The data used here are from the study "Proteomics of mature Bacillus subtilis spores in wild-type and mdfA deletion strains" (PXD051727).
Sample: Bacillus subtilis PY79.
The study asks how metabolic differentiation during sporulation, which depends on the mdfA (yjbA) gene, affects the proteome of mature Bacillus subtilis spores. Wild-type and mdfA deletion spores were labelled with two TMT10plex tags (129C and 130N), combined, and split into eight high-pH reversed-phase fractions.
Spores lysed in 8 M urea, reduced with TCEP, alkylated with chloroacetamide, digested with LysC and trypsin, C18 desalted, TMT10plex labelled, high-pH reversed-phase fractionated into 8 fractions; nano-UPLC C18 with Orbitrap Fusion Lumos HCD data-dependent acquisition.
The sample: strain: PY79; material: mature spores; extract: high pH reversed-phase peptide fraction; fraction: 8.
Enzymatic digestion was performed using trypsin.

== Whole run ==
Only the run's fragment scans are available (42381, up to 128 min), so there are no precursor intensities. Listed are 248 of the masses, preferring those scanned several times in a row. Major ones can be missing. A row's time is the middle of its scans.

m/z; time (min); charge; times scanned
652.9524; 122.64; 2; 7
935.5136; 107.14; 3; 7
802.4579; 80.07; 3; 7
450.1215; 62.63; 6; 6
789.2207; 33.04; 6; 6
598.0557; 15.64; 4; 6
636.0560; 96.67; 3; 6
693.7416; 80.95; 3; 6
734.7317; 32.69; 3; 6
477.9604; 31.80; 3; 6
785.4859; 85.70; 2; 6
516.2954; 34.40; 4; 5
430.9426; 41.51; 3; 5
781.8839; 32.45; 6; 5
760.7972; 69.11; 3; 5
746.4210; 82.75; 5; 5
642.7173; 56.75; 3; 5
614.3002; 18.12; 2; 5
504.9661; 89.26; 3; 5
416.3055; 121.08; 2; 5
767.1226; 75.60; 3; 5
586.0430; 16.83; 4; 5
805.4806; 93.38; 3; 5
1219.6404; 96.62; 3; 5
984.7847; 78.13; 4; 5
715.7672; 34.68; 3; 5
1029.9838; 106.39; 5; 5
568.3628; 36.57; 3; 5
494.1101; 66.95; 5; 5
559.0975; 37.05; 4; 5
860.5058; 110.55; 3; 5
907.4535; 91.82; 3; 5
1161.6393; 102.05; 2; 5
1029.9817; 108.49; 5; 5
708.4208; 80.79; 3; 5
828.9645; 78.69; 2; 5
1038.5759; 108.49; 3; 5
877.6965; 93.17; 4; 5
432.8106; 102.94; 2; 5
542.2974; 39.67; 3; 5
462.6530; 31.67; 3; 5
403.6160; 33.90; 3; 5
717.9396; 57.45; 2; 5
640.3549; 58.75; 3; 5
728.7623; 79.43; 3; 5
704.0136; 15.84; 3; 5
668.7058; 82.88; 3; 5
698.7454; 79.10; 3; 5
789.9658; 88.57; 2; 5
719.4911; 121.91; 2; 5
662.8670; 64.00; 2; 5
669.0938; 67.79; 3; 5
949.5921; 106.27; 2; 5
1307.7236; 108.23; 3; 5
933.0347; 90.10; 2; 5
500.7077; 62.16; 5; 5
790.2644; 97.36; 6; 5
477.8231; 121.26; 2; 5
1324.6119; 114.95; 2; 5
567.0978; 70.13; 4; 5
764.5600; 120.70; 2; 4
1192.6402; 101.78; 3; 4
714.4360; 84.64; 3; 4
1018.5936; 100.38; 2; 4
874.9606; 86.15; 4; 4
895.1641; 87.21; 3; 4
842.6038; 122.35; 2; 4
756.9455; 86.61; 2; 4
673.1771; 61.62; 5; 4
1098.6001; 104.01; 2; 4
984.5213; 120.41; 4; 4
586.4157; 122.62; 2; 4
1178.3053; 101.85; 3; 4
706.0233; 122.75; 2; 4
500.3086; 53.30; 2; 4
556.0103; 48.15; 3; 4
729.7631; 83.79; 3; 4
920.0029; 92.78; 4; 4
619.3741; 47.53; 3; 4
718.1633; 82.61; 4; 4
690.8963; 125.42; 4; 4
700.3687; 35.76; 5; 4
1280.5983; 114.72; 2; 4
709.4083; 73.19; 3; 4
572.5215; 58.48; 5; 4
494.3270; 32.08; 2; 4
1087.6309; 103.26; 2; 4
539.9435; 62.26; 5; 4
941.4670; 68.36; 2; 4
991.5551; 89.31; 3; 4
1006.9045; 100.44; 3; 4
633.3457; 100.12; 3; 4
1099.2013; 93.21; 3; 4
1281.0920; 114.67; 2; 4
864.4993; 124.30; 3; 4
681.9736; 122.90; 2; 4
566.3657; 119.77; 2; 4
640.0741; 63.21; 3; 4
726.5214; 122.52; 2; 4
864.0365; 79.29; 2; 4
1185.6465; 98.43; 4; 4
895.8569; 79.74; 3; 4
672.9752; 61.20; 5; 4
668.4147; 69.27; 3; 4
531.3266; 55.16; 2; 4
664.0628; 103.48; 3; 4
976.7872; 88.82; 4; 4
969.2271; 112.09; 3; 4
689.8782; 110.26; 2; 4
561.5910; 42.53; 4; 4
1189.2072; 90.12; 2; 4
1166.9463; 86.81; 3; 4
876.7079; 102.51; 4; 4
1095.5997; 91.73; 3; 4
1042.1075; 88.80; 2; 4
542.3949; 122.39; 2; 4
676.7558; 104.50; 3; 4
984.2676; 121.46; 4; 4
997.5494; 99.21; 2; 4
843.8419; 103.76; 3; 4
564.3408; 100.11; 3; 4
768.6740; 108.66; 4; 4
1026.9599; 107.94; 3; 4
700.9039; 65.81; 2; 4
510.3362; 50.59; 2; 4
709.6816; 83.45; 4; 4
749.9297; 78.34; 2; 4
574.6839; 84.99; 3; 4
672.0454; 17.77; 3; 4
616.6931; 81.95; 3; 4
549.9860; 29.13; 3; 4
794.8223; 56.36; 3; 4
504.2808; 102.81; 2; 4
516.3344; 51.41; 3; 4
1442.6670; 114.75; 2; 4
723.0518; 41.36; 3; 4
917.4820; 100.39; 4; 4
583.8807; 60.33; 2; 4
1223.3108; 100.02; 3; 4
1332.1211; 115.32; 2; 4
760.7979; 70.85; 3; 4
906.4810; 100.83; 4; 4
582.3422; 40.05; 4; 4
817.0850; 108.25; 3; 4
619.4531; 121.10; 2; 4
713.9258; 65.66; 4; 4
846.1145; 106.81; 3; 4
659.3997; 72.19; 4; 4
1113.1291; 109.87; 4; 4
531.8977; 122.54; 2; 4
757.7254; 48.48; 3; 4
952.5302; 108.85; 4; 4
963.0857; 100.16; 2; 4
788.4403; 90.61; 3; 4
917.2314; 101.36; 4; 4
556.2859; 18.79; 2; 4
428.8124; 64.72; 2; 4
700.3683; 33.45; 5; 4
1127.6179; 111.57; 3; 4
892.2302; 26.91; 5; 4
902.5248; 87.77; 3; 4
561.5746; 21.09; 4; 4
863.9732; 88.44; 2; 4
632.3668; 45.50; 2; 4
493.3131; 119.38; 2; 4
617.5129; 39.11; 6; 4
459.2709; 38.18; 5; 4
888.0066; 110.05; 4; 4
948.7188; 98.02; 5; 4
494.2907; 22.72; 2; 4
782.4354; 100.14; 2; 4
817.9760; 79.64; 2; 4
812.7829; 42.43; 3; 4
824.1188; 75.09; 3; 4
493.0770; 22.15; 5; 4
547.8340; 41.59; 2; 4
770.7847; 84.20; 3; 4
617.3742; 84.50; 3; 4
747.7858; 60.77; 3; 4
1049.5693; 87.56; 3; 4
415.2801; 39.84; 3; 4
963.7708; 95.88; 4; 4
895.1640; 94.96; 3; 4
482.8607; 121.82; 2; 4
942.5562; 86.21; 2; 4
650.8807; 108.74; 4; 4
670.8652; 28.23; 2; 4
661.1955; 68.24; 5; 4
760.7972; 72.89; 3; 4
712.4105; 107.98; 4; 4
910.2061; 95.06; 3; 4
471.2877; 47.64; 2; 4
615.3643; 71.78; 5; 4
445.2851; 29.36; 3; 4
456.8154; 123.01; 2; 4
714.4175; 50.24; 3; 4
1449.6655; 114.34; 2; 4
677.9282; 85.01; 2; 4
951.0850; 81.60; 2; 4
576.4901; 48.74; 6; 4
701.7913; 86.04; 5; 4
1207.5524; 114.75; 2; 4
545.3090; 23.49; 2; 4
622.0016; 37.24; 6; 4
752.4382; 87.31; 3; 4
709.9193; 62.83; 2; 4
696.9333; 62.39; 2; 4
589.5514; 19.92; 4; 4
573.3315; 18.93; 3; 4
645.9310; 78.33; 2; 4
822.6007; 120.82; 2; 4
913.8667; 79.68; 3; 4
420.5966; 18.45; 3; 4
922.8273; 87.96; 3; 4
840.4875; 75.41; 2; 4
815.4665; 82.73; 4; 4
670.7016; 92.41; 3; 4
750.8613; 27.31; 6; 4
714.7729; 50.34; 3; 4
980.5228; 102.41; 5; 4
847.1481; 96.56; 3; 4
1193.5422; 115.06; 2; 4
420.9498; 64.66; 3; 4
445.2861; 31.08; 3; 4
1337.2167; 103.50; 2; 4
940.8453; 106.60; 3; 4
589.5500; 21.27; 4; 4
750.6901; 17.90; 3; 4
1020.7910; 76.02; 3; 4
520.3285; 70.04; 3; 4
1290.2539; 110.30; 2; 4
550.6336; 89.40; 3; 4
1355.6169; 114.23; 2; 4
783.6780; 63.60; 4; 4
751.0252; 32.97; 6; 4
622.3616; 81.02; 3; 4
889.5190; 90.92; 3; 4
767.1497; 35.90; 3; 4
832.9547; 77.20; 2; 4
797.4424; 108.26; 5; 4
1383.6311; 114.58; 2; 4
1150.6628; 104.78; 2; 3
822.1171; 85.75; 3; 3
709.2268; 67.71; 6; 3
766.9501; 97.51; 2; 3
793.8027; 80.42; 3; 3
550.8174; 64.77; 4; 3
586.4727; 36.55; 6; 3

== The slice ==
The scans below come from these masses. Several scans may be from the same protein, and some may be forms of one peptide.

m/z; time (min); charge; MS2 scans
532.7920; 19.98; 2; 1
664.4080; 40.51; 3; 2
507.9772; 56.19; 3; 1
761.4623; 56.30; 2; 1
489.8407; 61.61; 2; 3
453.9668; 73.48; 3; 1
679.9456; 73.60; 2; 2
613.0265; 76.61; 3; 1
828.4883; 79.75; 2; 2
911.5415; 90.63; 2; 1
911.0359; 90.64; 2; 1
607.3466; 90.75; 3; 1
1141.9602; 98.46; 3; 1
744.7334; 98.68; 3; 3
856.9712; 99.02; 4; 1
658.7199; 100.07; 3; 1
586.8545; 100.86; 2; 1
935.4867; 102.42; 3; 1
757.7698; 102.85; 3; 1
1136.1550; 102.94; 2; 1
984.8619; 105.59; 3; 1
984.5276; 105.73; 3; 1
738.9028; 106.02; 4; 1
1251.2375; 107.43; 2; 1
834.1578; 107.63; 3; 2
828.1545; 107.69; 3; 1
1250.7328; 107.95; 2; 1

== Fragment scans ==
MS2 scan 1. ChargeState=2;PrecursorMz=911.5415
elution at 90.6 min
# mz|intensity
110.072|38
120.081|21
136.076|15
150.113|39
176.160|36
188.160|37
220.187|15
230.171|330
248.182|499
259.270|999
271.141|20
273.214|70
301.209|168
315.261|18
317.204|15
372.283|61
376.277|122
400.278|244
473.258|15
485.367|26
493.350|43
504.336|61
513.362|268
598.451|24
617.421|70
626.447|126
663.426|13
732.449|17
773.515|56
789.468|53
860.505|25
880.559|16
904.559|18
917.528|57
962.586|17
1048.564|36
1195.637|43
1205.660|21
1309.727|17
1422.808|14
Suggested sequence: [TMT6plex]-AVLIFMGAGDIQK[TMT6plex] at M+1
Match confidence: confident
Fragment matches: 376.277 is y1, 504.336 is y2, 617.421 is y3, 732.449 is y4, 789.468 is y5, 860.505 is y6, 917.528 is y7, 1048.564 is y8, 1195.637 is y9, 301.209 is b1, 400.278 is b2, 513.362 is b3, 626.447 is b4, 773.515 is b5, 904.559 is b6, 273.214 is a1, 372.283 is a2, 485.367 is a3, 598.451 is a4, 120.081 is F immonium, 230.171 is whole tag

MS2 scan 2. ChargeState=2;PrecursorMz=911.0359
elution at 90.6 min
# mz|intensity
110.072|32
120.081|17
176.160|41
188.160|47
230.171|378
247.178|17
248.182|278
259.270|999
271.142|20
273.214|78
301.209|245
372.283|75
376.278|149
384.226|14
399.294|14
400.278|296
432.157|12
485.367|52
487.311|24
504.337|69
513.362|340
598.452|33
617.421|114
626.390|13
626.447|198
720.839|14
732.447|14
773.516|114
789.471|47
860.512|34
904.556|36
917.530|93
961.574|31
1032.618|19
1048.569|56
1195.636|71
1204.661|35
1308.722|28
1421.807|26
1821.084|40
Suggested sequence: [TMT6plex]-AVLIFMGAGDIQK[TMT6plex]
Match confidence: confident
Fragment matches: 376.278 is y1, 504.337 is y2, 617.421 is y3, 732.447 is y4, 789.471 is y5, 860.512 is y6, 917.530 is y7, 1048.569 is y8, 1195.636 is y9, 1308.722 is y10, 1421.807 is y11, 301.209 is b1, 400.278 is b2, 513.362 is b3, 626.447 is b4, 773.516 is b5, 904.556 is b6, 961.574 is b7, 1032.618 is b8, 1204.661 is b10, 487.311 is y2-NH3, 273.214 is a1, 372.283 is a2, 485.367 is a3, 598.452 is a4, 1821.084 is parent, 120.081 is F immonium, 230.171 is whole tag

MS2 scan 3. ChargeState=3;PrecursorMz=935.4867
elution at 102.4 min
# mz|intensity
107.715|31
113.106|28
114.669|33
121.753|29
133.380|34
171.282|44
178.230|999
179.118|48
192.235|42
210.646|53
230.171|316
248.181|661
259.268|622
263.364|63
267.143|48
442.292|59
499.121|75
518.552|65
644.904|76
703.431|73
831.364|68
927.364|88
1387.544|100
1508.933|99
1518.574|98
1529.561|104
Suggested sequence: unknown

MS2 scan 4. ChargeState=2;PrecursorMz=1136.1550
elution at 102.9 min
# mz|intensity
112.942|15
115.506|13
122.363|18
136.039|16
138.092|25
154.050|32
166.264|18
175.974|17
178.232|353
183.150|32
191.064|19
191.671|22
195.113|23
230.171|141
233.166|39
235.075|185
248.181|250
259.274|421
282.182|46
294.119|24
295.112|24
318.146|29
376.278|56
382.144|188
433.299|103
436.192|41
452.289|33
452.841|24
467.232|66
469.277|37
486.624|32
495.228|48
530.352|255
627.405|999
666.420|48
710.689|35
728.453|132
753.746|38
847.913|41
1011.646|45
Suggested sequence: SM[Oxidation]FIVSANPLALGLLTPPGK[TMT6plex]
Match confidence: probable
Fragment matches: 376.278 is y1, 433.299 is y2, 530.352 is y3, 627.405 is y4, 728.453 is y5, 1011.646 is y8, 235.075 is b2, 382.144 is b3, 495.228 is b4, 318.146 is b3-CH4SO, 467.232 is a4, 195.113 is internal PP, 282.182 is internal PLA, 295.112 is internal M[Oxidation]F, 452.289 is internal PLALG, 230.171 is whole tag

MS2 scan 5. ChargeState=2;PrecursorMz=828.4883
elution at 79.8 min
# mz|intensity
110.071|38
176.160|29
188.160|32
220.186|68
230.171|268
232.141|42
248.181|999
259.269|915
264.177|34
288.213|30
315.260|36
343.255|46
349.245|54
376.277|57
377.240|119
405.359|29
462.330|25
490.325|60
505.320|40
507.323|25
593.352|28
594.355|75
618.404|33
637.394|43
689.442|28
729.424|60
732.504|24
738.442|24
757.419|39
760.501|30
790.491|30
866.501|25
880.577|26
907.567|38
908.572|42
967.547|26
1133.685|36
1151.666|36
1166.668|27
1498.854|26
Suggested sequence: [TMT6plex]-FIFTQTALEK[TMT6plex]
Match confidence: confident
Fragment matches: 376.277 is y1, 505.320 is y2, 618.404 is y3, 689.442 is y4, 790.491 is y5, 1166.668 is y8, 377.240 is b1, 490.325 is b2, 637.394 is b3, 738.442 is b4, 866.501 is b5, 967.547 is b6, 1151.666 is b8, 349.245 is a1, 462.330 is a2, 230.171 is whole tag

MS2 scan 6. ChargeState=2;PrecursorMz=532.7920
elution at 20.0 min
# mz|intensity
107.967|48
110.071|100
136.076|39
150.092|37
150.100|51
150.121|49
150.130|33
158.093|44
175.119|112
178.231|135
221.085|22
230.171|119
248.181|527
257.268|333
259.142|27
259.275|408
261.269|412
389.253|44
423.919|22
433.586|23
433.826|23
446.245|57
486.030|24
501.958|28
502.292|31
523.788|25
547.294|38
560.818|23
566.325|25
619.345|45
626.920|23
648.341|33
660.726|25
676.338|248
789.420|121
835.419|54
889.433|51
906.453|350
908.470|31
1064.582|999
Suggested sequence: [TMT6plex]-SETELTR
Match confidence: confident
Fragment matches: 175.119 is y1, 389.253 is y3, 619.345 is y5, 446.245 is b2, 547.294 is b3, 676.338 is b4, 789.420 is b5, 158.093 is y1-NH3, 259.142 is y2-NH3, 648.341 is a4, 523.788 is parent-H2O^2, 1064.582 is parent, 230.171 is whole tag

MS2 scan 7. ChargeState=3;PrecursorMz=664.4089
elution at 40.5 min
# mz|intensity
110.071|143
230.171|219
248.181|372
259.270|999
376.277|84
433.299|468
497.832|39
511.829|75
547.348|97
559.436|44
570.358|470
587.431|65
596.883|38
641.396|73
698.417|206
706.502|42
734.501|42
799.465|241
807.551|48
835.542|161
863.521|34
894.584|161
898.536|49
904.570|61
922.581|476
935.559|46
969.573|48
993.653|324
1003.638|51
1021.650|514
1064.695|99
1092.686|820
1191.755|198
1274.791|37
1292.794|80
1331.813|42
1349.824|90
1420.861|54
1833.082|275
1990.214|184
Suggested sequence: [TMT6plex]-K[TMT6plex]FTSVAVTGAHGK[TMT6plex] at M+1
Match confidence: confident
Fragment matches: 376.277 is y1, 433.299 is y2, 570.358 is y3, 641.396 is y4, 698.417 is y5, 799.465 is y6, 898.536 is y7, 969.573 is y8, 587.431 is b1, 734.501 is b2, 835.542 is b3, 922.581 is b4, 1021.650 is b5, 1092.686 is b6, 1191.755 is b7, 1292.794 is b8, 1349.824 is b9, 1420.861 is b10, 904.570 is b4-H2O, 1003.638 is b5-H2O, 1274.791 is b8-H2O, 1331.813 is b9-H2O, 559.436 is a1, 706.502 is a2, 807.551 is a3, 894.584 is a4, 993.653 is a5, 1064.695 is a6, 1990.214 is parent, 110.071 is H immonium, 230.171 is whole tag

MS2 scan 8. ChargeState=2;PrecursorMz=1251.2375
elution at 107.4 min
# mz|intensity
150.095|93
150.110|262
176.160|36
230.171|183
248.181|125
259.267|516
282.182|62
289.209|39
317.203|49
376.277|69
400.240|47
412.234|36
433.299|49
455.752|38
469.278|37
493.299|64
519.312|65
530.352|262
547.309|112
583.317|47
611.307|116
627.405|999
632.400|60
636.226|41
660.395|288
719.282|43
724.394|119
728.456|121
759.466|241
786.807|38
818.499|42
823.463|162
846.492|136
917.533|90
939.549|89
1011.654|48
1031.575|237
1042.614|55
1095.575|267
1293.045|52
Suggested sequence: [TMT6plex]-SM[Oxidation]FIVSANPLALGLLTPPGK[TMT6plex] at M+1
Match confidence: confident
Fragment matches: 376.277 is y1, 433.299 is y2, 530.352 is y3, 627.405 is y4, 728.456 is y5, 1011.654 is y8, 317.203 is b1, 611.307 is b3, 724.394 is b4, 823.463 is b5, 1095.575 is b8, 400.240 is b2-CH4SO, 547.309 is b3-CH4SO, 660.395 is b4-CH4SO, 759.466 is b5-CH4SO, 846.492 is b6-CH4SO, 917.533 is b7-CH4SO, 1031.575 is b8-CH4SO, 289.209 is a1, 583.317 is a3, 282.182 is internal PLA, 230.171 is whole tag

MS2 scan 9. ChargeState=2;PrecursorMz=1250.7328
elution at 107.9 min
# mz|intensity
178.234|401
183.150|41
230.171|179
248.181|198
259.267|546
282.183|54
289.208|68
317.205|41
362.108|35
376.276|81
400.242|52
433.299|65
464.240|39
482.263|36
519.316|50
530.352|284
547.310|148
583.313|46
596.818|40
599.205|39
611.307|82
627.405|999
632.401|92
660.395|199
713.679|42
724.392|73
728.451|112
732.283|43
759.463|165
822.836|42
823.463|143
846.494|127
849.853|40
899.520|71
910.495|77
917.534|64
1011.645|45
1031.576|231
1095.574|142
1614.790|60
Against scan 4, the neutral mass is about 229.16 Da heavier. Shared peaks include that scan's y1, y2, y3, y4, y5 and y8. Shifted by that mass: scan 4's b2 to 464.240, b3 to 611.307, b4 to 724.392.
Suggested sequence: [TMT6plex]-SM[Oxidation]FIVSANPLALGLLTPPGK[TMT6plex]
Match confidence: confident
Fragment matches: 376.276 is y1, 433.299 is y2, 530.352 is y3, 627.405 is y4, 728.451 is y5, 1011.645 is y8, 317.205 is b1, 464.240 is b2, 611.307 is b3, 724.392 is b4, 823.463 is b5, 910.495 is b6, 1095.574 is b8, 400.242 is b2-CH4SO, 547.310 is b3-CH4SO, 660.395 is b4-CH4SO, 759.463 is b5-CH4SO, 846.494 is b6-CH4SO, 917.534 is b7-CH4SO, 1031.576 is b8-CH4SO, 289.208 is a1, 583.313 is a3, 282.183 is internal PLA, 230.171 is whole tag

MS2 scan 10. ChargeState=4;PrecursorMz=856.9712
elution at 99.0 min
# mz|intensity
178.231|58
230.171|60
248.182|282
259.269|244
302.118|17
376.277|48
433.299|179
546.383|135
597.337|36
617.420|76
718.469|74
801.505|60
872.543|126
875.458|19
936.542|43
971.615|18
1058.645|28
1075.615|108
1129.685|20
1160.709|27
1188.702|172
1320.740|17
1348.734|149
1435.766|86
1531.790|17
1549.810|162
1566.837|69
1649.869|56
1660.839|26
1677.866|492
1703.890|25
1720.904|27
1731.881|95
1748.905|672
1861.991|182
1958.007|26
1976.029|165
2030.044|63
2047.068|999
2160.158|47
Suggested sequence: [TMT6plex]-DK[TMT6plex]ATSNIC[Carbamidomethyl]SNQALNALAASVAM[Oxidation]TALGK[TMT6plex] at M+1
Match confidence: confident
Fragment matches: 376.277 is y1, 433.299 is y2, 546.383 is y3, 617.420 is y4, 718.469 is y5, 936.542 is y7, 1075.615 is b6, 1188.702 is b7, 1348.734 is b8, 1435.766 is b9, 1549.810 is b10, 1677.866 is b11, 1748.905 is b12, 1861.991 is b13, 1976.029 is b14, 2047.068 is b15, 2160.158 is b16, 801.505 is y6-CH4SO, 872.543 is y7-CH4SO, 971.615 is y8-CH4SO, 1058.645 is y9-CH4SO, 1129.685 is y10-CH4SO, 1531.790 is b10-H2O, 1660.839 is b11-NH3, 1731.881 is b12-NH3, 1958.007 is b14-H2O, 2030.044 is b15-NH3, 1160.709 is a7, 1320.740 is a8, 1649.869 is a11, 1720.904 is a12, 230.171 is whole tag

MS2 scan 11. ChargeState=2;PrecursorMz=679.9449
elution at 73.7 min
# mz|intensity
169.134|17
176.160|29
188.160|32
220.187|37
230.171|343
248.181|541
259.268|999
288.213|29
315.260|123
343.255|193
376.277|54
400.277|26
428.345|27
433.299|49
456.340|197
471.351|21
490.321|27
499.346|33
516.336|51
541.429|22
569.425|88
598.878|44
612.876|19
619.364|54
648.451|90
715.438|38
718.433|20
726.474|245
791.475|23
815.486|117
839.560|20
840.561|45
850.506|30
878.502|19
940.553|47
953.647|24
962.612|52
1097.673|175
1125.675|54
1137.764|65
Suggested sequence: [TMT6plex]-IIIPLM[Oxidation]GK[TMT6plex]
Match confidence: confident
Fragment matches: 376.277 is y1, 433.299 is y2, 343.255 is b1, 456.340 is b2, 569.425 is b3, 516.336 is y3-CH4SO, 726.474 is y5-CH4SO, 839.560 is y6-CH4SO, 315.260 is a1, 428.345 is a2, 541.429 is a3, 230.171 is whole tag

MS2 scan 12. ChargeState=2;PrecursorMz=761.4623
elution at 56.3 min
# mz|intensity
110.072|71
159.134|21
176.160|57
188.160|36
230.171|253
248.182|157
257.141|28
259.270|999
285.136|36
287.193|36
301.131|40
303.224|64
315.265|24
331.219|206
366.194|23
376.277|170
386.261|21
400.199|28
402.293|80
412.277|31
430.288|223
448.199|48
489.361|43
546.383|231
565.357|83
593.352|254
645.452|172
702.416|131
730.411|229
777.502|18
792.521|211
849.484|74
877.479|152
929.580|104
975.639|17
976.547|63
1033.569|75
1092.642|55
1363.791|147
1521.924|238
Suggested sequence: [TMT6plex]-TVYHFVGIK[TMT6plex]
Match confidence: confident
Fragment matches: 376.277 is y1, 489.361 is y2, 546.383 is y3, 645.452 is y4, 792.521 is y5, 929.580 is y6, 1092.642 is y7, 331.219 is b1, 430.288 is b2, 593.352 is b3, 730.411 is b4, 877.479 is b5, 976.547 is b6, 1033.569 is b7, 412.277 is b2-H2O, 303.224 is a1, 402.293 is a2, 565.357 is a3, 702.416 is a4, 849.484 is a5, 1521.924 is parent, 257.141 is internal HF-CO, 285.136 is internal HF, 301.131 is internal YH, 400.199 is internal VYH, 448.199 is internal YHF, 110.072 is H immonium, 230.171 is whole tag

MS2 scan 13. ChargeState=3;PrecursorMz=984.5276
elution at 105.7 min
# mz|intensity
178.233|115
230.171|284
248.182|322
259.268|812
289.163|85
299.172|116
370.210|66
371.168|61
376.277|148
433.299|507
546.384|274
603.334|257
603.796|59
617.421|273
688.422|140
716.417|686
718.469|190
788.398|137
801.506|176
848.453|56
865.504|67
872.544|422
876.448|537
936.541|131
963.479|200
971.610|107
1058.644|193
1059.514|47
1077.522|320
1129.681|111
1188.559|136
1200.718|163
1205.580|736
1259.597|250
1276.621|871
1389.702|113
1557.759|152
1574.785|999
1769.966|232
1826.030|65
Suggested sequence: [TMT6plex]-ATSNIC[Carbamidomethyl]SNQALNALAASVAM[Oxidation]TALGK[TMT6plex]
Match confidence: confident
Fragment matches: 376.277 is y1, 433.299 is y2, 546.384 is y3, 617.421 is y4, 718.469 is y5, 865.504 is y6, 936.541 is y7, 603.334 is b4, 716.417 is b5, 876.448 is b6, 963.479 is b7, 1077.522 is b8, 1205.580 is b9, 1276.621 is b10, 1389.702 is b11, 1574.785 is b13, 801.506 is y6-CH4SO, 872.544 is y7-CH4SO, 971.610 is y8-CH4SO, 1058.644 is y9-CH4SO, 1129.681 is y10-CH4SO, 1200.718 is y11-CH4SO, 1059.514 is b8-H2O, 1188.559 is b9-NH3, 1259.597 is b10-NH3, 1557.759 is b13-NH3, 688.422 is a5, 848.453 is a6, 299.172 is internal ALN, 370.210 is internal ALNA, 230.171 is whole tag

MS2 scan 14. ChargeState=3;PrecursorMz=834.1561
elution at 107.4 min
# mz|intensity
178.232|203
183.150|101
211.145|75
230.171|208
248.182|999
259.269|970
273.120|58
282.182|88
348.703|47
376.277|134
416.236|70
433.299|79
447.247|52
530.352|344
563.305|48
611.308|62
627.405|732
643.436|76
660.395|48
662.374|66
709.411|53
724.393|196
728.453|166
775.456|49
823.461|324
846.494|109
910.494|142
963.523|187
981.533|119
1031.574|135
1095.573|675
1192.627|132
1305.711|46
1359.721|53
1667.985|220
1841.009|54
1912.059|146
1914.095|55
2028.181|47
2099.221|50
The same neutral mass as scan 9, at another charge. Recurring here: scan 9's b5, b6, b8, y1, y2, y3, y4 and y5.
Suggested sequence: [TMT6plex]-SM[Oxidation]FIVSANPLALGLLTPPGK[TMT6plex]
Match confidence: confident
Fragment matches: 376.277 is y1, 433.299 is y2, 530.352 is y3, 627.405 is y4, 728.453 is y5, 611.308 is b3, 724.393 is b4, 823.461 is b5, 910.494 is b6, 981.533 is b7, 1095.573 is b8, 1192.627 is b9, 1305.711 is b10, 660.395 is b4-CH4SO, 846.494 is b6-CH4SO, 963.523 is b7-H2O, 1031.574 is b8-CH4SO, 1359.721 is b11-NH3, 183.150 is internal PL-CO, 211.145 is internal PL, 273.120 is internal SAN, 282.182 is internal PLA, 230.171 is whole tag

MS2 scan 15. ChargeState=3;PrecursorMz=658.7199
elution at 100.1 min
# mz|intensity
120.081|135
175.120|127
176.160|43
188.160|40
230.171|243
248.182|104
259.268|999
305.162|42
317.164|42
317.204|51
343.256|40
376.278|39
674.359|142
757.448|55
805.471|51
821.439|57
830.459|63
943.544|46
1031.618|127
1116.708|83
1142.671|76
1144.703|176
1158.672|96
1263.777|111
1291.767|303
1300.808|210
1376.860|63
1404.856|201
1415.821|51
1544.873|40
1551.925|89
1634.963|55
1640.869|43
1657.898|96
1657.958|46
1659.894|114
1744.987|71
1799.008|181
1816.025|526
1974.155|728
Suggested sequence: [TMT6plex]-SLEDK[TMT6plex]LFLFTFR
Match confidence: confident
Fragment matches: 175.120 is y1, 830.459 is y6, 943.544 is y7, 1300.808 is y8, 1415.821 is y9, 1544.873 is y10, 1657.958 is y11, 317.204 is b1, 674.359 is b4, 1031.618 is b5, 1144.703 is b6, 1291.767 is b7, 1404.856 is b8, 1551.925 is b9, 305.162 is y2-NH3, 1634.963 is b10-H2O, 1116.708 is a6, 1263.777 is a7, 1376.860 is a8, 1974.155 is parent, 120.081 is F immonium, 230.171 is whole tag

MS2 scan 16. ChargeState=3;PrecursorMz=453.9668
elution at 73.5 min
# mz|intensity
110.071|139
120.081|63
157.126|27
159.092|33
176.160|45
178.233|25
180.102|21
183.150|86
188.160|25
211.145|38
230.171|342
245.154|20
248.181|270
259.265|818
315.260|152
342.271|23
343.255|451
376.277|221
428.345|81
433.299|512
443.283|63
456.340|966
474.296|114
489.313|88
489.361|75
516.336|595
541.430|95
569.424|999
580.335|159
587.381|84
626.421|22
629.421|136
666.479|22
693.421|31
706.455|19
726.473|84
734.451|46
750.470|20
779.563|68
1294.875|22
Suggested sequence: [TMT6plex]-IIIPLM[Oxidation]GK[TMT6plex] at M+1
Match confidence: confident
Fragment matches: 376.277 is y1, 433.299 is y2, 580.335 is y3, 693.421 is y4, 343.255 is b1, 456.340 is b2, 569.424 is b3, 666.479 is b4, 779.563 is b5, 516.336 is y3-CH4SO, 629.421 is y4-CH4SO, 726.473 is y5-CH4SO, 315.260 is a1, 428.345 is a2, 541.430 is a3, 183.150 is internal IP-CO, 211.145 is internal IP, 230.171 is whole tag

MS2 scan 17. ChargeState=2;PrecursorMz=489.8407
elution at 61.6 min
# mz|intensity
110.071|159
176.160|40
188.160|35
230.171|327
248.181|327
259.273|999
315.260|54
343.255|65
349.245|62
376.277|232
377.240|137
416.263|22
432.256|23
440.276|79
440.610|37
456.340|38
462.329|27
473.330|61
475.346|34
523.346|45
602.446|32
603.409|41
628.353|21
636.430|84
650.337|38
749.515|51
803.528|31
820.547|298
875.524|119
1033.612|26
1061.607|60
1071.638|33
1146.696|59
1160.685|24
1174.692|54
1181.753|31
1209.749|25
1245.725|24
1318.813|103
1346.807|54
Suggested sequence: unidentified

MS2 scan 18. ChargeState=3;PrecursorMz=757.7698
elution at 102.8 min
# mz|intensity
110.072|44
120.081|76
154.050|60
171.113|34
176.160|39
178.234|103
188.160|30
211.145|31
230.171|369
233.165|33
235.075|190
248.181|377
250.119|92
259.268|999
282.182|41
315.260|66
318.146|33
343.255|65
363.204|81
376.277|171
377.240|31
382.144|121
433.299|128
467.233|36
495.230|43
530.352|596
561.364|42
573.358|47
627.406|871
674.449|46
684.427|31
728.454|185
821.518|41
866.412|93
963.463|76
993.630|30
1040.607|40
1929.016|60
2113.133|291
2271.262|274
Same neutral mass as scan 4, at another charge and at about the same time. Recurring here: that scan's b2, b3, b4, y1, y2, y3, y4 and y5.
Suggested sequence: SM[Oxidation]FIVSANPLALGLLTPPGK[TMT6plex]
Match confidence: confident
Fragment matches: 376.277 is y1, 433.299 is y2, 530.352 is y3, 627.406 is y4, 728.454 is y5, 235.075 is b2, 382.144 is b3, 495.230 is b4, 866.412 is b8, 963.463 is b9, 993.630 is y8-H2O, 318.146 is b3-CH4SO, 467.233 is a4, 171.113 is internal LG, 211.145 is internal PL, 282.182 is internal PLA, 120.081 is F immonium, 230.171 is whole tag

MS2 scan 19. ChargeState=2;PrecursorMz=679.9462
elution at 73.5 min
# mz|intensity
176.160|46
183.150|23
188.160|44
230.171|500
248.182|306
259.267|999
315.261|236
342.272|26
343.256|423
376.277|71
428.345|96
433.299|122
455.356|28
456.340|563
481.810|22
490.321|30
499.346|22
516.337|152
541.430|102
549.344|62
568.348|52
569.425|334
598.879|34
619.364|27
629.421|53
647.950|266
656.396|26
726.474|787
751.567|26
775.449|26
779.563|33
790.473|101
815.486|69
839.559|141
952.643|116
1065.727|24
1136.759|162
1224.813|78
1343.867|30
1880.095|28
Same precursor as scan 11 and at about the same time. Shared peaks include scan 11's b1, b2, b3, y1 and y2.
Suggested sequence: [TMT6plex]-IIIPLM[Oxidation]GK[TMT6plex]
Match confidence: confident
Fragment matches: 376.277 is y1, 433.299 is y2, 790.473 is y5, 343.256 is b1, 456.340 is b2, 569.425 is b3, 779.563 is b5, 516.337 is y3-CH4SO, 629.421 is y4-CH4SO, 726.474 is y5-CH4SO, 839.559 is y6-CH4SO, 952.643 is y7-CH4SO, 315.261 is a1, 428.345 is a2, 541.430 is a3, 751.567 is a5, 647.950 is parent-CH4SO^2, 230.171 is whole tag

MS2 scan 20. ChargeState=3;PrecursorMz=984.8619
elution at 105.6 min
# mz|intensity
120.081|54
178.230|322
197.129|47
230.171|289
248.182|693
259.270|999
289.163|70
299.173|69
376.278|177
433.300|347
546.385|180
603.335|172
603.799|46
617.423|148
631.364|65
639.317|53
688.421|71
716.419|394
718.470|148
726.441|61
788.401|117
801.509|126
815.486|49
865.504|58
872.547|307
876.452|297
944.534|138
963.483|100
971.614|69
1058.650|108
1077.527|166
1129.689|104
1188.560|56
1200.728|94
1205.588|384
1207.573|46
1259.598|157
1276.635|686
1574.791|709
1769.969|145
Suggested sequence: [TMT6plex]-ATSNIC[Carbamidomethyl]SNQALNALAASVAM[Oxidation]TALGK[TMT6plex] at M+1
Match confidence: confident
Fragment matches: 376.278 is y1, 433.300 is y2, 546.385 is y3, 617.423 is y4, 718.470 is y5, 865.504 is y6, 603.335 is b4, 716.419 is b5, 876.452 is b6, 963.483 is b7, 1077.527 is b8, 1205.588 is b9, 1276.635 is b10, 1574.791 is b13, 801.509 is y6-CH4SO, 872.547 is y7-CH4SO, 971.614 is y8-CH4SO, 1058.650 is y9-CH4SO, 1129.689 is y10-CH4SO, 1200.728 is y11-CH4SO, 1188.560 is b9-NH3, 1259.598 is b10-NH3, 688.421 is a5, 299.173 is internal ALN, 230.171 is whole tag

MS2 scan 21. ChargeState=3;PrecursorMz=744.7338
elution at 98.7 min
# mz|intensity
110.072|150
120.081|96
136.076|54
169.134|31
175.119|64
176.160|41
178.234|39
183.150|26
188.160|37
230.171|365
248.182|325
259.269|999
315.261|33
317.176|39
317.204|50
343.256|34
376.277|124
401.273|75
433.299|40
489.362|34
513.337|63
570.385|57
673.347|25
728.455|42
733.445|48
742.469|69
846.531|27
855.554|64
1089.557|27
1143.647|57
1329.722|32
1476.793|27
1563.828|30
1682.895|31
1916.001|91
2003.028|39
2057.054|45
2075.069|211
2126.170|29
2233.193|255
Suggested sequence: [TMT6plex]-SPEENK[TMT6plex]WFSFLFSR
Match confidence: probable
Fragment matches: 175.119 is y1, 1089.557 is y8, 1916.001 is y13, 317.204 is b1, 1143.647 is b6, 1329.722 is b7, 1476.793 is b8, 1563.828 is b9, 120.081 is F immonium, 230.171 is whole tag

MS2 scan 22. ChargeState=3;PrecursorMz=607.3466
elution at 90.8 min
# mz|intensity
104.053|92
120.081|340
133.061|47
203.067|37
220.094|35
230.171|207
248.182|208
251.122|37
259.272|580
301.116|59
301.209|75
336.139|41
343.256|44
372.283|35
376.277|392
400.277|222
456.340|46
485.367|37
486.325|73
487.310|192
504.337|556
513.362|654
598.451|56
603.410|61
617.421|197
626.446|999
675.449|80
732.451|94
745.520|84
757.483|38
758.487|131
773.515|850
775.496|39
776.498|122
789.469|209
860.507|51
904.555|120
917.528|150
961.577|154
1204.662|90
Suggested sequence: not identified

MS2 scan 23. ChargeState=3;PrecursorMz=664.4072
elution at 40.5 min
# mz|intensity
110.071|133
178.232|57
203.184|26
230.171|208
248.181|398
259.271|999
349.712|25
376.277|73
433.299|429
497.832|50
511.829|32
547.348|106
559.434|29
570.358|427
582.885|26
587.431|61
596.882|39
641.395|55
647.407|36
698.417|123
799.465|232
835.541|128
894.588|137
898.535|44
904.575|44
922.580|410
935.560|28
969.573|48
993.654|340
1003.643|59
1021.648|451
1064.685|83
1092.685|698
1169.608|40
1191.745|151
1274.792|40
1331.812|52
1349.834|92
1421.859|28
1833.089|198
Suggested sequence: [TMT6plex]-K[TMT6plex]FTSVAVTGAHGK[TMT6plex] at M+1
Match confidence: confident
Fragment matches: 376.277 is y1, 433.299 is y2, 570.358 is y3, 641.395 is y4, 698.417 is y5, 349.712 is y5^2, 799.465 is y6, 898.535 is y7, 969.573 is y8, 587.431 is b1, 835.541 is b3, 922.580 is b4, 1021.648 is b5, 1092.685 is b6, 1191.745 is b7, 1349.834 is b9, 904.575 is b4-H2O, 1003.643 is b5-H2O, 1274.792 is b8-H2O, 1331.812 is b9-H2O, 559.434 is a1, 894.588 is a4, 993.654 is a5, 1064.685 is a6, 110.071 is H immonium, 230.171 is whole tag

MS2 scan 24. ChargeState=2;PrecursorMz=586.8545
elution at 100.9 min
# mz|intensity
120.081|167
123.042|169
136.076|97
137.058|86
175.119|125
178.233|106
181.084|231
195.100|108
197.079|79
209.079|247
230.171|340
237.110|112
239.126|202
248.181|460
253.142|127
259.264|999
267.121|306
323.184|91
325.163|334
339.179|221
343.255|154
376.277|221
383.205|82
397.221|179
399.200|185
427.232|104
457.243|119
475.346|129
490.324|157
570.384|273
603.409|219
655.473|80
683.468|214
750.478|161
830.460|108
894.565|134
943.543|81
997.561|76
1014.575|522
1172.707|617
Against scan 15, this peptide measures about 801.44 Da lighter. Recurring here: scan 15's y1 and y6. Moved by the same mass: that scan's b6 to 343.255 (b1 here), b7 to 490.324 (b2 here), b8 to 603.409 (b3 here), b9 to 750.478 (b4 here).
Suggested sequence: [TMT6plex]-LFLFTFR
Match confidence: probable
Fragment matches: 175.119 is y1, 830.460 is y6, 343.255 is b1, 490.324 is b2, 603.409 is b3, 750.478 is b4, 1172.707 is parent, 120.081 is F immonium, 230.171 is whole tag

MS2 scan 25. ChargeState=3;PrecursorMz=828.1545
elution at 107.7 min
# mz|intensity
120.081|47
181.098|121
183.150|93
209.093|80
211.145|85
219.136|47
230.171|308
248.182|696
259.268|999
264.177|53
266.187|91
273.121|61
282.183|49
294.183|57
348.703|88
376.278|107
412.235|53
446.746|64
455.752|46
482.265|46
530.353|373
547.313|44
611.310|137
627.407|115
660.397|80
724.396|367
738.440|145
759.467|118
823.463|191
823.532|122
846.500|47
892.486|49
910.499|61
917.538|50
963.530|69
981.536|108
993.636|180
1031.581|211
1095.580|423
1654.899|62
Against scan 14, the neutral mass is about 18.00 Da lighter. Recurring here: scan 14's b4, b5, b6, b7, b8, y1, y3 and y4.
Suggested sequence: [TMT6plex]-SM[Oxidation]FIVSANPLALGLLT[Dehydrated]PPGK[TMT6plex]
Match confidence: probable
Fragment matches: 376.278 is y1, 530.353 is y3, 627.407 is y4, 823.532 is y6, 993.636 is y8, 611.310 is b3, 724.396 is b4, 823.463 is b5, 910.499 is b6, 981.536 is b7, 1095.580 is b8, 547.313 is b3-CH4SO, 660.397 is b4-CH4SO, 759.467 is b5-CH4SO, 846.500 is b6-CH4SO, 892.486 is b6-H2O, 917.538 is b7-CH4SO, 963.530 is b7-H2O, 1031.581 is b8-CH4SO, 273.121 is internal SAN, 282.183 is internal PLA, 294.183 is internal LT[Dehydrated]P, 120.081 is F immonium, 230.171 is whole tag

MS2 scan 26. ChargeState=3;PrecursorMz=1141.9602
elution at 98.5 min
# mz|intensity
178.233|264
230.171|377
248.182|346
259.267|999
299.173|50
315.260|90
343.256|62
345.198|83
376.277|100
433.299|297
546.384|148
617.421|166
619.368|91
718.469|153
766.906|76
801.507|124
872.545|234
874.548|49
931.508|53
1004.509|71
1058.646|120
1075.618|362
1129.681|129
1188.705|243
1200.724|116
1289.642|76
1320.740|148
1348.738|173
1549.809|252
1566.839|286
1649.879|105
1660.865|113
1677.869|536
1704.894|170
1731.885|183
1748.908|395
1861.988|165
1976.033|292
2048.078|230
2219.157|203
Relative to scan 13, this peptide measures about 472.30 Da heavier. Shared peaks include that scan's y1, y2, y3, y4 and y5. Shifted by that mass: that scan's b4 to 1075.618 (b6 here), b5 to 1188.705 (b7 here), b6 to 1348.738 (b8 here), b8 to 1549.809 (b10 here), b9 to 1677.869 (b11 here).
Suggested sequence: [TMT6plex]-DK[TMT6plex]ATSNIC[Carbamidomethyl]SNQALNALAASVAM[Oxidation]TALGK[TMT6plex]
Match confidence: confident
Fragment matches: 376.277 is y1, 433.299 is y2, 546.384 is y3, 617.421 is y4, 718.469 is y5, 345.198 is b1, 874.548 is b4, 1075.618 is b6, 1188.705 is b7, 1348.738 is b8, 1549.809 is b10, 1677.869 is b11, 1748.908 is b12, 1861.988 is b13, 1976.033 is b14, 801.507 is y6-CH4SO, 872.545 is y7-CH4SO, 1058.646 is y9-CH4SO, 1129.681 is y10-CH4SO, 1200.724 is y11-CH4SO, 2219.157 is y20-NH3, 1731.885 is b12-NH3, 1320.740 is a8, 1649.879 is a11, 299.173 is internal ALN, 230.171 is whole tag

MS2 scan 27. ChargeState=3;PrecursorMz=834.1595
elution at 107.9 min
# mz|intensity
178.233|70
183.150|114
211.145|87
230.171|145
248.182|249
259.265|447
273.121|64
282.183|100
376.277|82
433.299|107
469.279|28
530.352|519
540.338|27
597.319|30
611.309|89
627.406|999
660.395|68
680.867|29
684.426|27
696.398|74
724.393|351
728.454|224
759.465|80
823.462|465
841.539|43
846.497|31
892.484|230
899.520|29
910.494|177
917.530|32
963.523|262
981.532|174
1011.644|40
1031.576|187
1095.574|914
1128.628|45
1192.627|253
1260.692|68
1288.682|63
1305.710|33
The same neutral mass as scan 9, at another charge and at about the same time. The peaks in common include scan 9's b6, b8, y1, y2, y3, y4, y5 and y8.
Suggested sequence: [TMT6plex]-SM[Oxidation]FIVSANPLALGLLTPPGK[TMT6plex]
Match confidence: confident
Fragment matches: 376.277 is y1, 433.299 is y2, 530.352 is y3, 627.406 is y4, 728.454 is y5, 841.539 is y6, 1011.644 is y8, 611.309 is b3, 724.393 is b4, 823.462 is b5, 910.494 is b6, 981.532 is b7, 1095.574 is b8, 1192.627 is b9, 1305.710 is b10, 660.395 is b4-CH4SO, 759.465 is b5-CH4SO, 846.497 is b6-CH4SO, 892.484 is b6-H2O, 917.530 is b7-CH4SO, 963.523 is b7-H2O, 1031.576 is b8-CH4SO, 1128.628 is b9-CH4SO, 1288.682 is b10-NH3, 696.398 is a4, 183.150 is internal PL-CO, 211.145 is internal PL, 273.121 is internal SAN, 282.183 is internal PLA, 230.171 is whole tag

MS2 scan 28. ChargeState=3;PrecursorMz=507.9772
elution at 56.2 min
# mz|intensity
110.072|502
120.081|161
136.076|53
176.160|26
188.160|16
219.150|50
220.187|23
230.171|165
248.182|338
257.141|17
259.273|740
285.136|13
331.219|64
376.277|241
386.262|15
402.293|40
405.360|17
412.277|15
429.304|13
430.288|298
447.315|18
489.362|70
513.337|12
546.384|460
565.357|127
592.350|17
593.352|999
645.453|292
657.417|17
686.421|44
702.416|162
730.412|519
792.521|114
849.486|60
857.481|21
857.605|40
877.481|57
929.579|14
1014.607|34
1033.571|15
Same neutral mass as scan 12, at another charge and at about the same time. The peaks in common include that scan's b5, b7, y1, y2, y3, y4, y5 and y6.
Suggested sequence: [TMT6plex]-TVYHFVGIK[TMT6plex]
Match confidence: confident
Fragment matches: 376.277 is y1, 489.362 is y2, 546.384 is y3, 645.453 is y4, 792.521 is y5, 929.579 is y6, 331.219 is b1, 430.288 is b2, 593.352 is b3, 730.412 is b4, 877.481 is b5, 1033.571 is b7, 412.277 is b2-H2O, 402.293 is a2, 565.357 is a3, 702.416 is a4, 849.486 is a5, 257.141 is internal HF-CO, 285.136 is internal HF, 110.072 is H immonium, 120.081 is F immonium, 136.076 is Y immonium, 230.171 is whole tag

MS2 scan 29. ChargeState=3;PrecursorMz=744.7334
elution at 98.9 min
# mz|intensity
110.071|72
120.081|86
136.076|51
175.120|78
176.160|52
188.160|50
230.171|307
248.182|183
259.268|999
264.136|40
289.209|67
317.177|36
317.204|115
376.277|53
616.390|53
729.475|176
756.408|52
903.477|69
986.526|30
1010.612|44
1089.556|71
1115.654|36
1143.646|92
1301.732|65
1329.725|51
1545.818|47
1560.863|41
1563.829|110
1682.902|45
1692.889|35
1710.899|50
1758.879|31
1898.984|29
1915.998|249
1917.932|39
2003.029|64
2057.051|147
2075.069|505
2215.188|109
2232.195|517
The same precursor as scan 21 and at about the same time. Recurring here: that scan's b1, b6, b7, b9, y1, y8 and y13.
Suggested sequence: [TMT6plex]-SPEENK[TMT6plex]WFSFLFSR
Match confidence: confident
Fragment matches: 175.120 is y1, 756.408 is y6, 903.477 is y7, 1089.556 is y8, 1560.863 is y10, 1915.998 is y13, 317.204 is b1, 1143.646 is b6, 1329.725 is b7, 1563.829 is b9, 1710.899 is b10, 1898.984 is y13-NH3, 1545.818 is b9-H2O, 1692.889 is b10-H2O, 289.209 is a1, 1115.654 is a6, 1301.732 is a7, 1682.902 is a10, 2232.195 is parent, 120.081 is F immonium, 230.171 is whole tag

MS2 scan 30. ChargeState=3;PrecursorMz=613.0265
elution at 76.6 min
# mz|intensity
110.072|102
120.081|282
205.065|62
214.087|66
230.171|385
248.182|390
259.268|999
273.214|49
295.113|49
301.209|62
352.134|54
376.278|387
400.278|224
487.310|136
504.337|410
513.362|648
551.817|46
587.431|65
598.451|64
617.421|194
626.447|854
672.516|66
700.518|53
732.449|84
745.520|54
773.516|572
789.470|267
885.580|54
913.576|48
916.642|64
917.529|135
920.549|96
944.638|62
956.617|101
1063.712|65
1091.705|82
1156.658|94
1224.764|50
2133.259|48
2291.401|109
Compared with scan 2, this peptide measures about 16.00 Da heavier. Recurring here: that scan's b4, b5, y1, y2, y3, y4, y5 and y7. Shifted by that mass: scan 2's b6 to 920.549.
Suggested sequence: [TMT6plex]-AVLIFM[Oxidation]GAGDIQK[TMT6plex]
Match confidence: confident
Fragment matches: 376.278 is y1, 504.337 is y2, 617.421 is y3, 732.449 is y4, 789.470 is y5, 917.529 is y7, 301.209 is b1, 400.278 is b2, 513.362 is b3, 626.447 is b4, 773.516 is b5, 920.549 is b6, 487.310 is y2-NH3, 913.576 is b7-CH4SO, 1156.658 is b10-CH4SO, 273.214 is a1, 598.451 is a4, 745.520 is a5, 205.065 is internal M[Oxidation]G, 295.113 is internal FM[Oxidation], 352.134 is internal FM[Oxidation]G, 120.081 is F immonium, 230.171 is whole tag

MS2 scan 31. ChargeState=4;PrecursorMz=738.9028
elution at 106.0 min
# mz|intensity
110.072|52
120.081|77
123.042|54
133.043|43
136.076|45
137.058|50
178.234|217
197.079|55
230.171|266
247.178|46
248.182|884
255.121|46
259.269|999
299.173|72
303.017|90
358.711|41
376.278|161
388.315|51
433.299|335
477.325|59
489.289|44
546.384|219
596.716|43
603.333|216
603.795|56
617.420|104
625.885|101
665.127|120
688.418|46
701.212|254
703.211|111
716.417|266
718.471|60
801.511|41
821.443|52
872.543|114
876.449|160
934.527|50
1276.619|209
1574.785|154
Suggested sequence: [TMT6plex]-ATSNIC[Carbamidomethyl]SNQALNALAASVAM[Oxidation]TALGK[TMT6plex] at M+1
Match confidence: probable
Fragment matches: 376.278 is y1, 433.299 is y2, 546.384 is y3, 617.420 is y4, 718.471 is y5, 489.289 is b3, 603.333 is b4, 716.417 is b5, 876.449 is b6, 1276.619 is b10, 1574.785 is b13, 801.511 is y6-CH4SO, 872.543 is y7-CH4SO, 688.418 is a5, 299.173 is internal ALN, 133.043 is C(cam) immonium, 230.171 is whole tag

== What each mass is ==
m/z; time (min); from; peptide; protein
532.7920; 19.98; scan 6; [TMT6plex]-SETELTR; gcvPA
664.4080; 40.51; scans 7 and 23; [TMT6plex]-K[TMT6plex]FTSVAVTGAHGK[TMT6plex] at M+1; murC
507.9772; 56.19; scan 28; [TMT6plex]-TVYHFVGIK[TMT6plex]; murC
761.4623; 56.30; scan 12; [TMT6plex]-TVYHFVGIK[TMT6plex]; murC
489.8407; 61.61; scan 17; unassigned; -
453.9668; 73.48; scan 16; [TMT6plex]-IIIPLM[Oxidation]GK[TMT6plex] at M+1; aroD
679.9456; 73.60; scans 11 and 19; [TMT6plex]-IIIPLM[Oxidation]GK[TMT6plex]; aroD
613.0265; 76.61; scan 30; [TMT6plex]-AVLIFM[Oxidation]GAGDIQK[TMT6plex]; murC
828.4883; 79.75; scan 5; [TMT6plex]-FIFTQTALEK[TMT6plex]; murC
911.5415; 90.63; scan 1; [TMT6plex]-AVLIFMGAGDIQK[TMT6plex] at M+1; murC
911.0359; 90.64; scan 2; [TMT6plex]-AVLIFMGAGDIQK[TMT6plex]; murC
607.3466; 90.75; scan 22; unassigned; -
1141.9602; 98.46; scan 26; [TMT6plex]-DK[TMT6plex]ATSNIC[Carbamidomethyl]SNQALNALAASVAM[Oxidation]TALGK[TMT6plex]; gcvPA
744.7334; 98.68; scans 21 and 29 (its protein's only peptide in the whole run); [TMT6plex]-SPEENK[TMT6plex]WFSFLFSR; yxkF (rests on one peptide)
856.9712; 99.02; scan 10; [TMT6plex]-DK[TMT6plex]ATSNIC[Carbamidomethyl]SNQALNALAASVAM[Oxidation]TALGK[TMT6plex] at M+1; gcvPA
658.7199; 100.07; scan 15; [TMT6plex]-SLEDK[TMT6plex]LFLFTFR; aroD
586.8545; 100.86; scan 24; [TMT6plex]-LFLFTFR; aroD
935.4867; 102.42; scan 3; unassigned; -
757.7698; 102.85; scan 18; SM[Oxidation]FIVSANPLALGLLTPPGK[TMT6plex]; gcvPA
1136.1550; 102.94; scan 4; SM[Oxidation]FIVSANPLALGLLTPPGK[TMT6plex]; gcvPA
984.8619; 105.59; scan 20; [TMT6plex]-ATSNIC[Carbamidomethyl]SNQALNALAASVAM[Oxidation]TALGK[TMT6plex] at M+1; gcvPA
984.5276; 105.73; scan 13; [TMT6plex]-ATSNIC[Carbamidomethyl]SNQALNALAASVAM[Oxidation]TALGK[TMT6plex]; gcvPA
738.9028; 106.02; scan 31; [TMT6plex]-ATSNIC[Carbamidomethyl]SNQALNALAASVAM[Oxidation]TALGK[TMT6plex] at M+1; gcvPA
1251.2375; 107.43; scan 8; [TMT6plex]-SM[Oxidation]FIVSANPLALGLLTPPGK[TMT6plex] at M+1; gcvPA
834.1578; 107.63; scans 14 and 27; [TMT6plex]-SM[Oxidation]FIVSANPLALGLLTPPGK[TMT6plex]; gcvPA
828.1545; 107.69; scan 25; [TMT6plex]-SM[Oxidation]FIVSANPLALGLLT[Dehydrated]PPGK[TMT6plex]; gcvPA
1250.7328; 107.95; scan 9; [TMT6plex]-SM[Oxidation]FIVSANPLALGLLTPPGK[TMT6plex]; gcvPA

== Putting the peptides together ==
- Scans 1, 2, 5, 7, 12, 23, 28 and 30: 4 peptides of UDP-N-acetylmuramate--L-alanine ligase (murC, P40778). These scans cover residues 2-10, 36-45, 100-112 and 410-422 of its 432 residues.
- Scans 4, 6, 8, 9, 10, 13, 14, 18, 20, 25, 26, 27 and 31: 4 peptides of Probable glycine dehydrogenase (decarboxylating) subunit 1 (gcvPA, P54376). These scans cover residues 49-55, 235-254 and 322-348 of its 448 residues.
- Scans 11, 15, 16, 19 and 24: 3 peptides of 3-dehydroquinate dehydratase (aroD, P35146). These scans cover residues 18-25 and 71-82 of its 255 residues.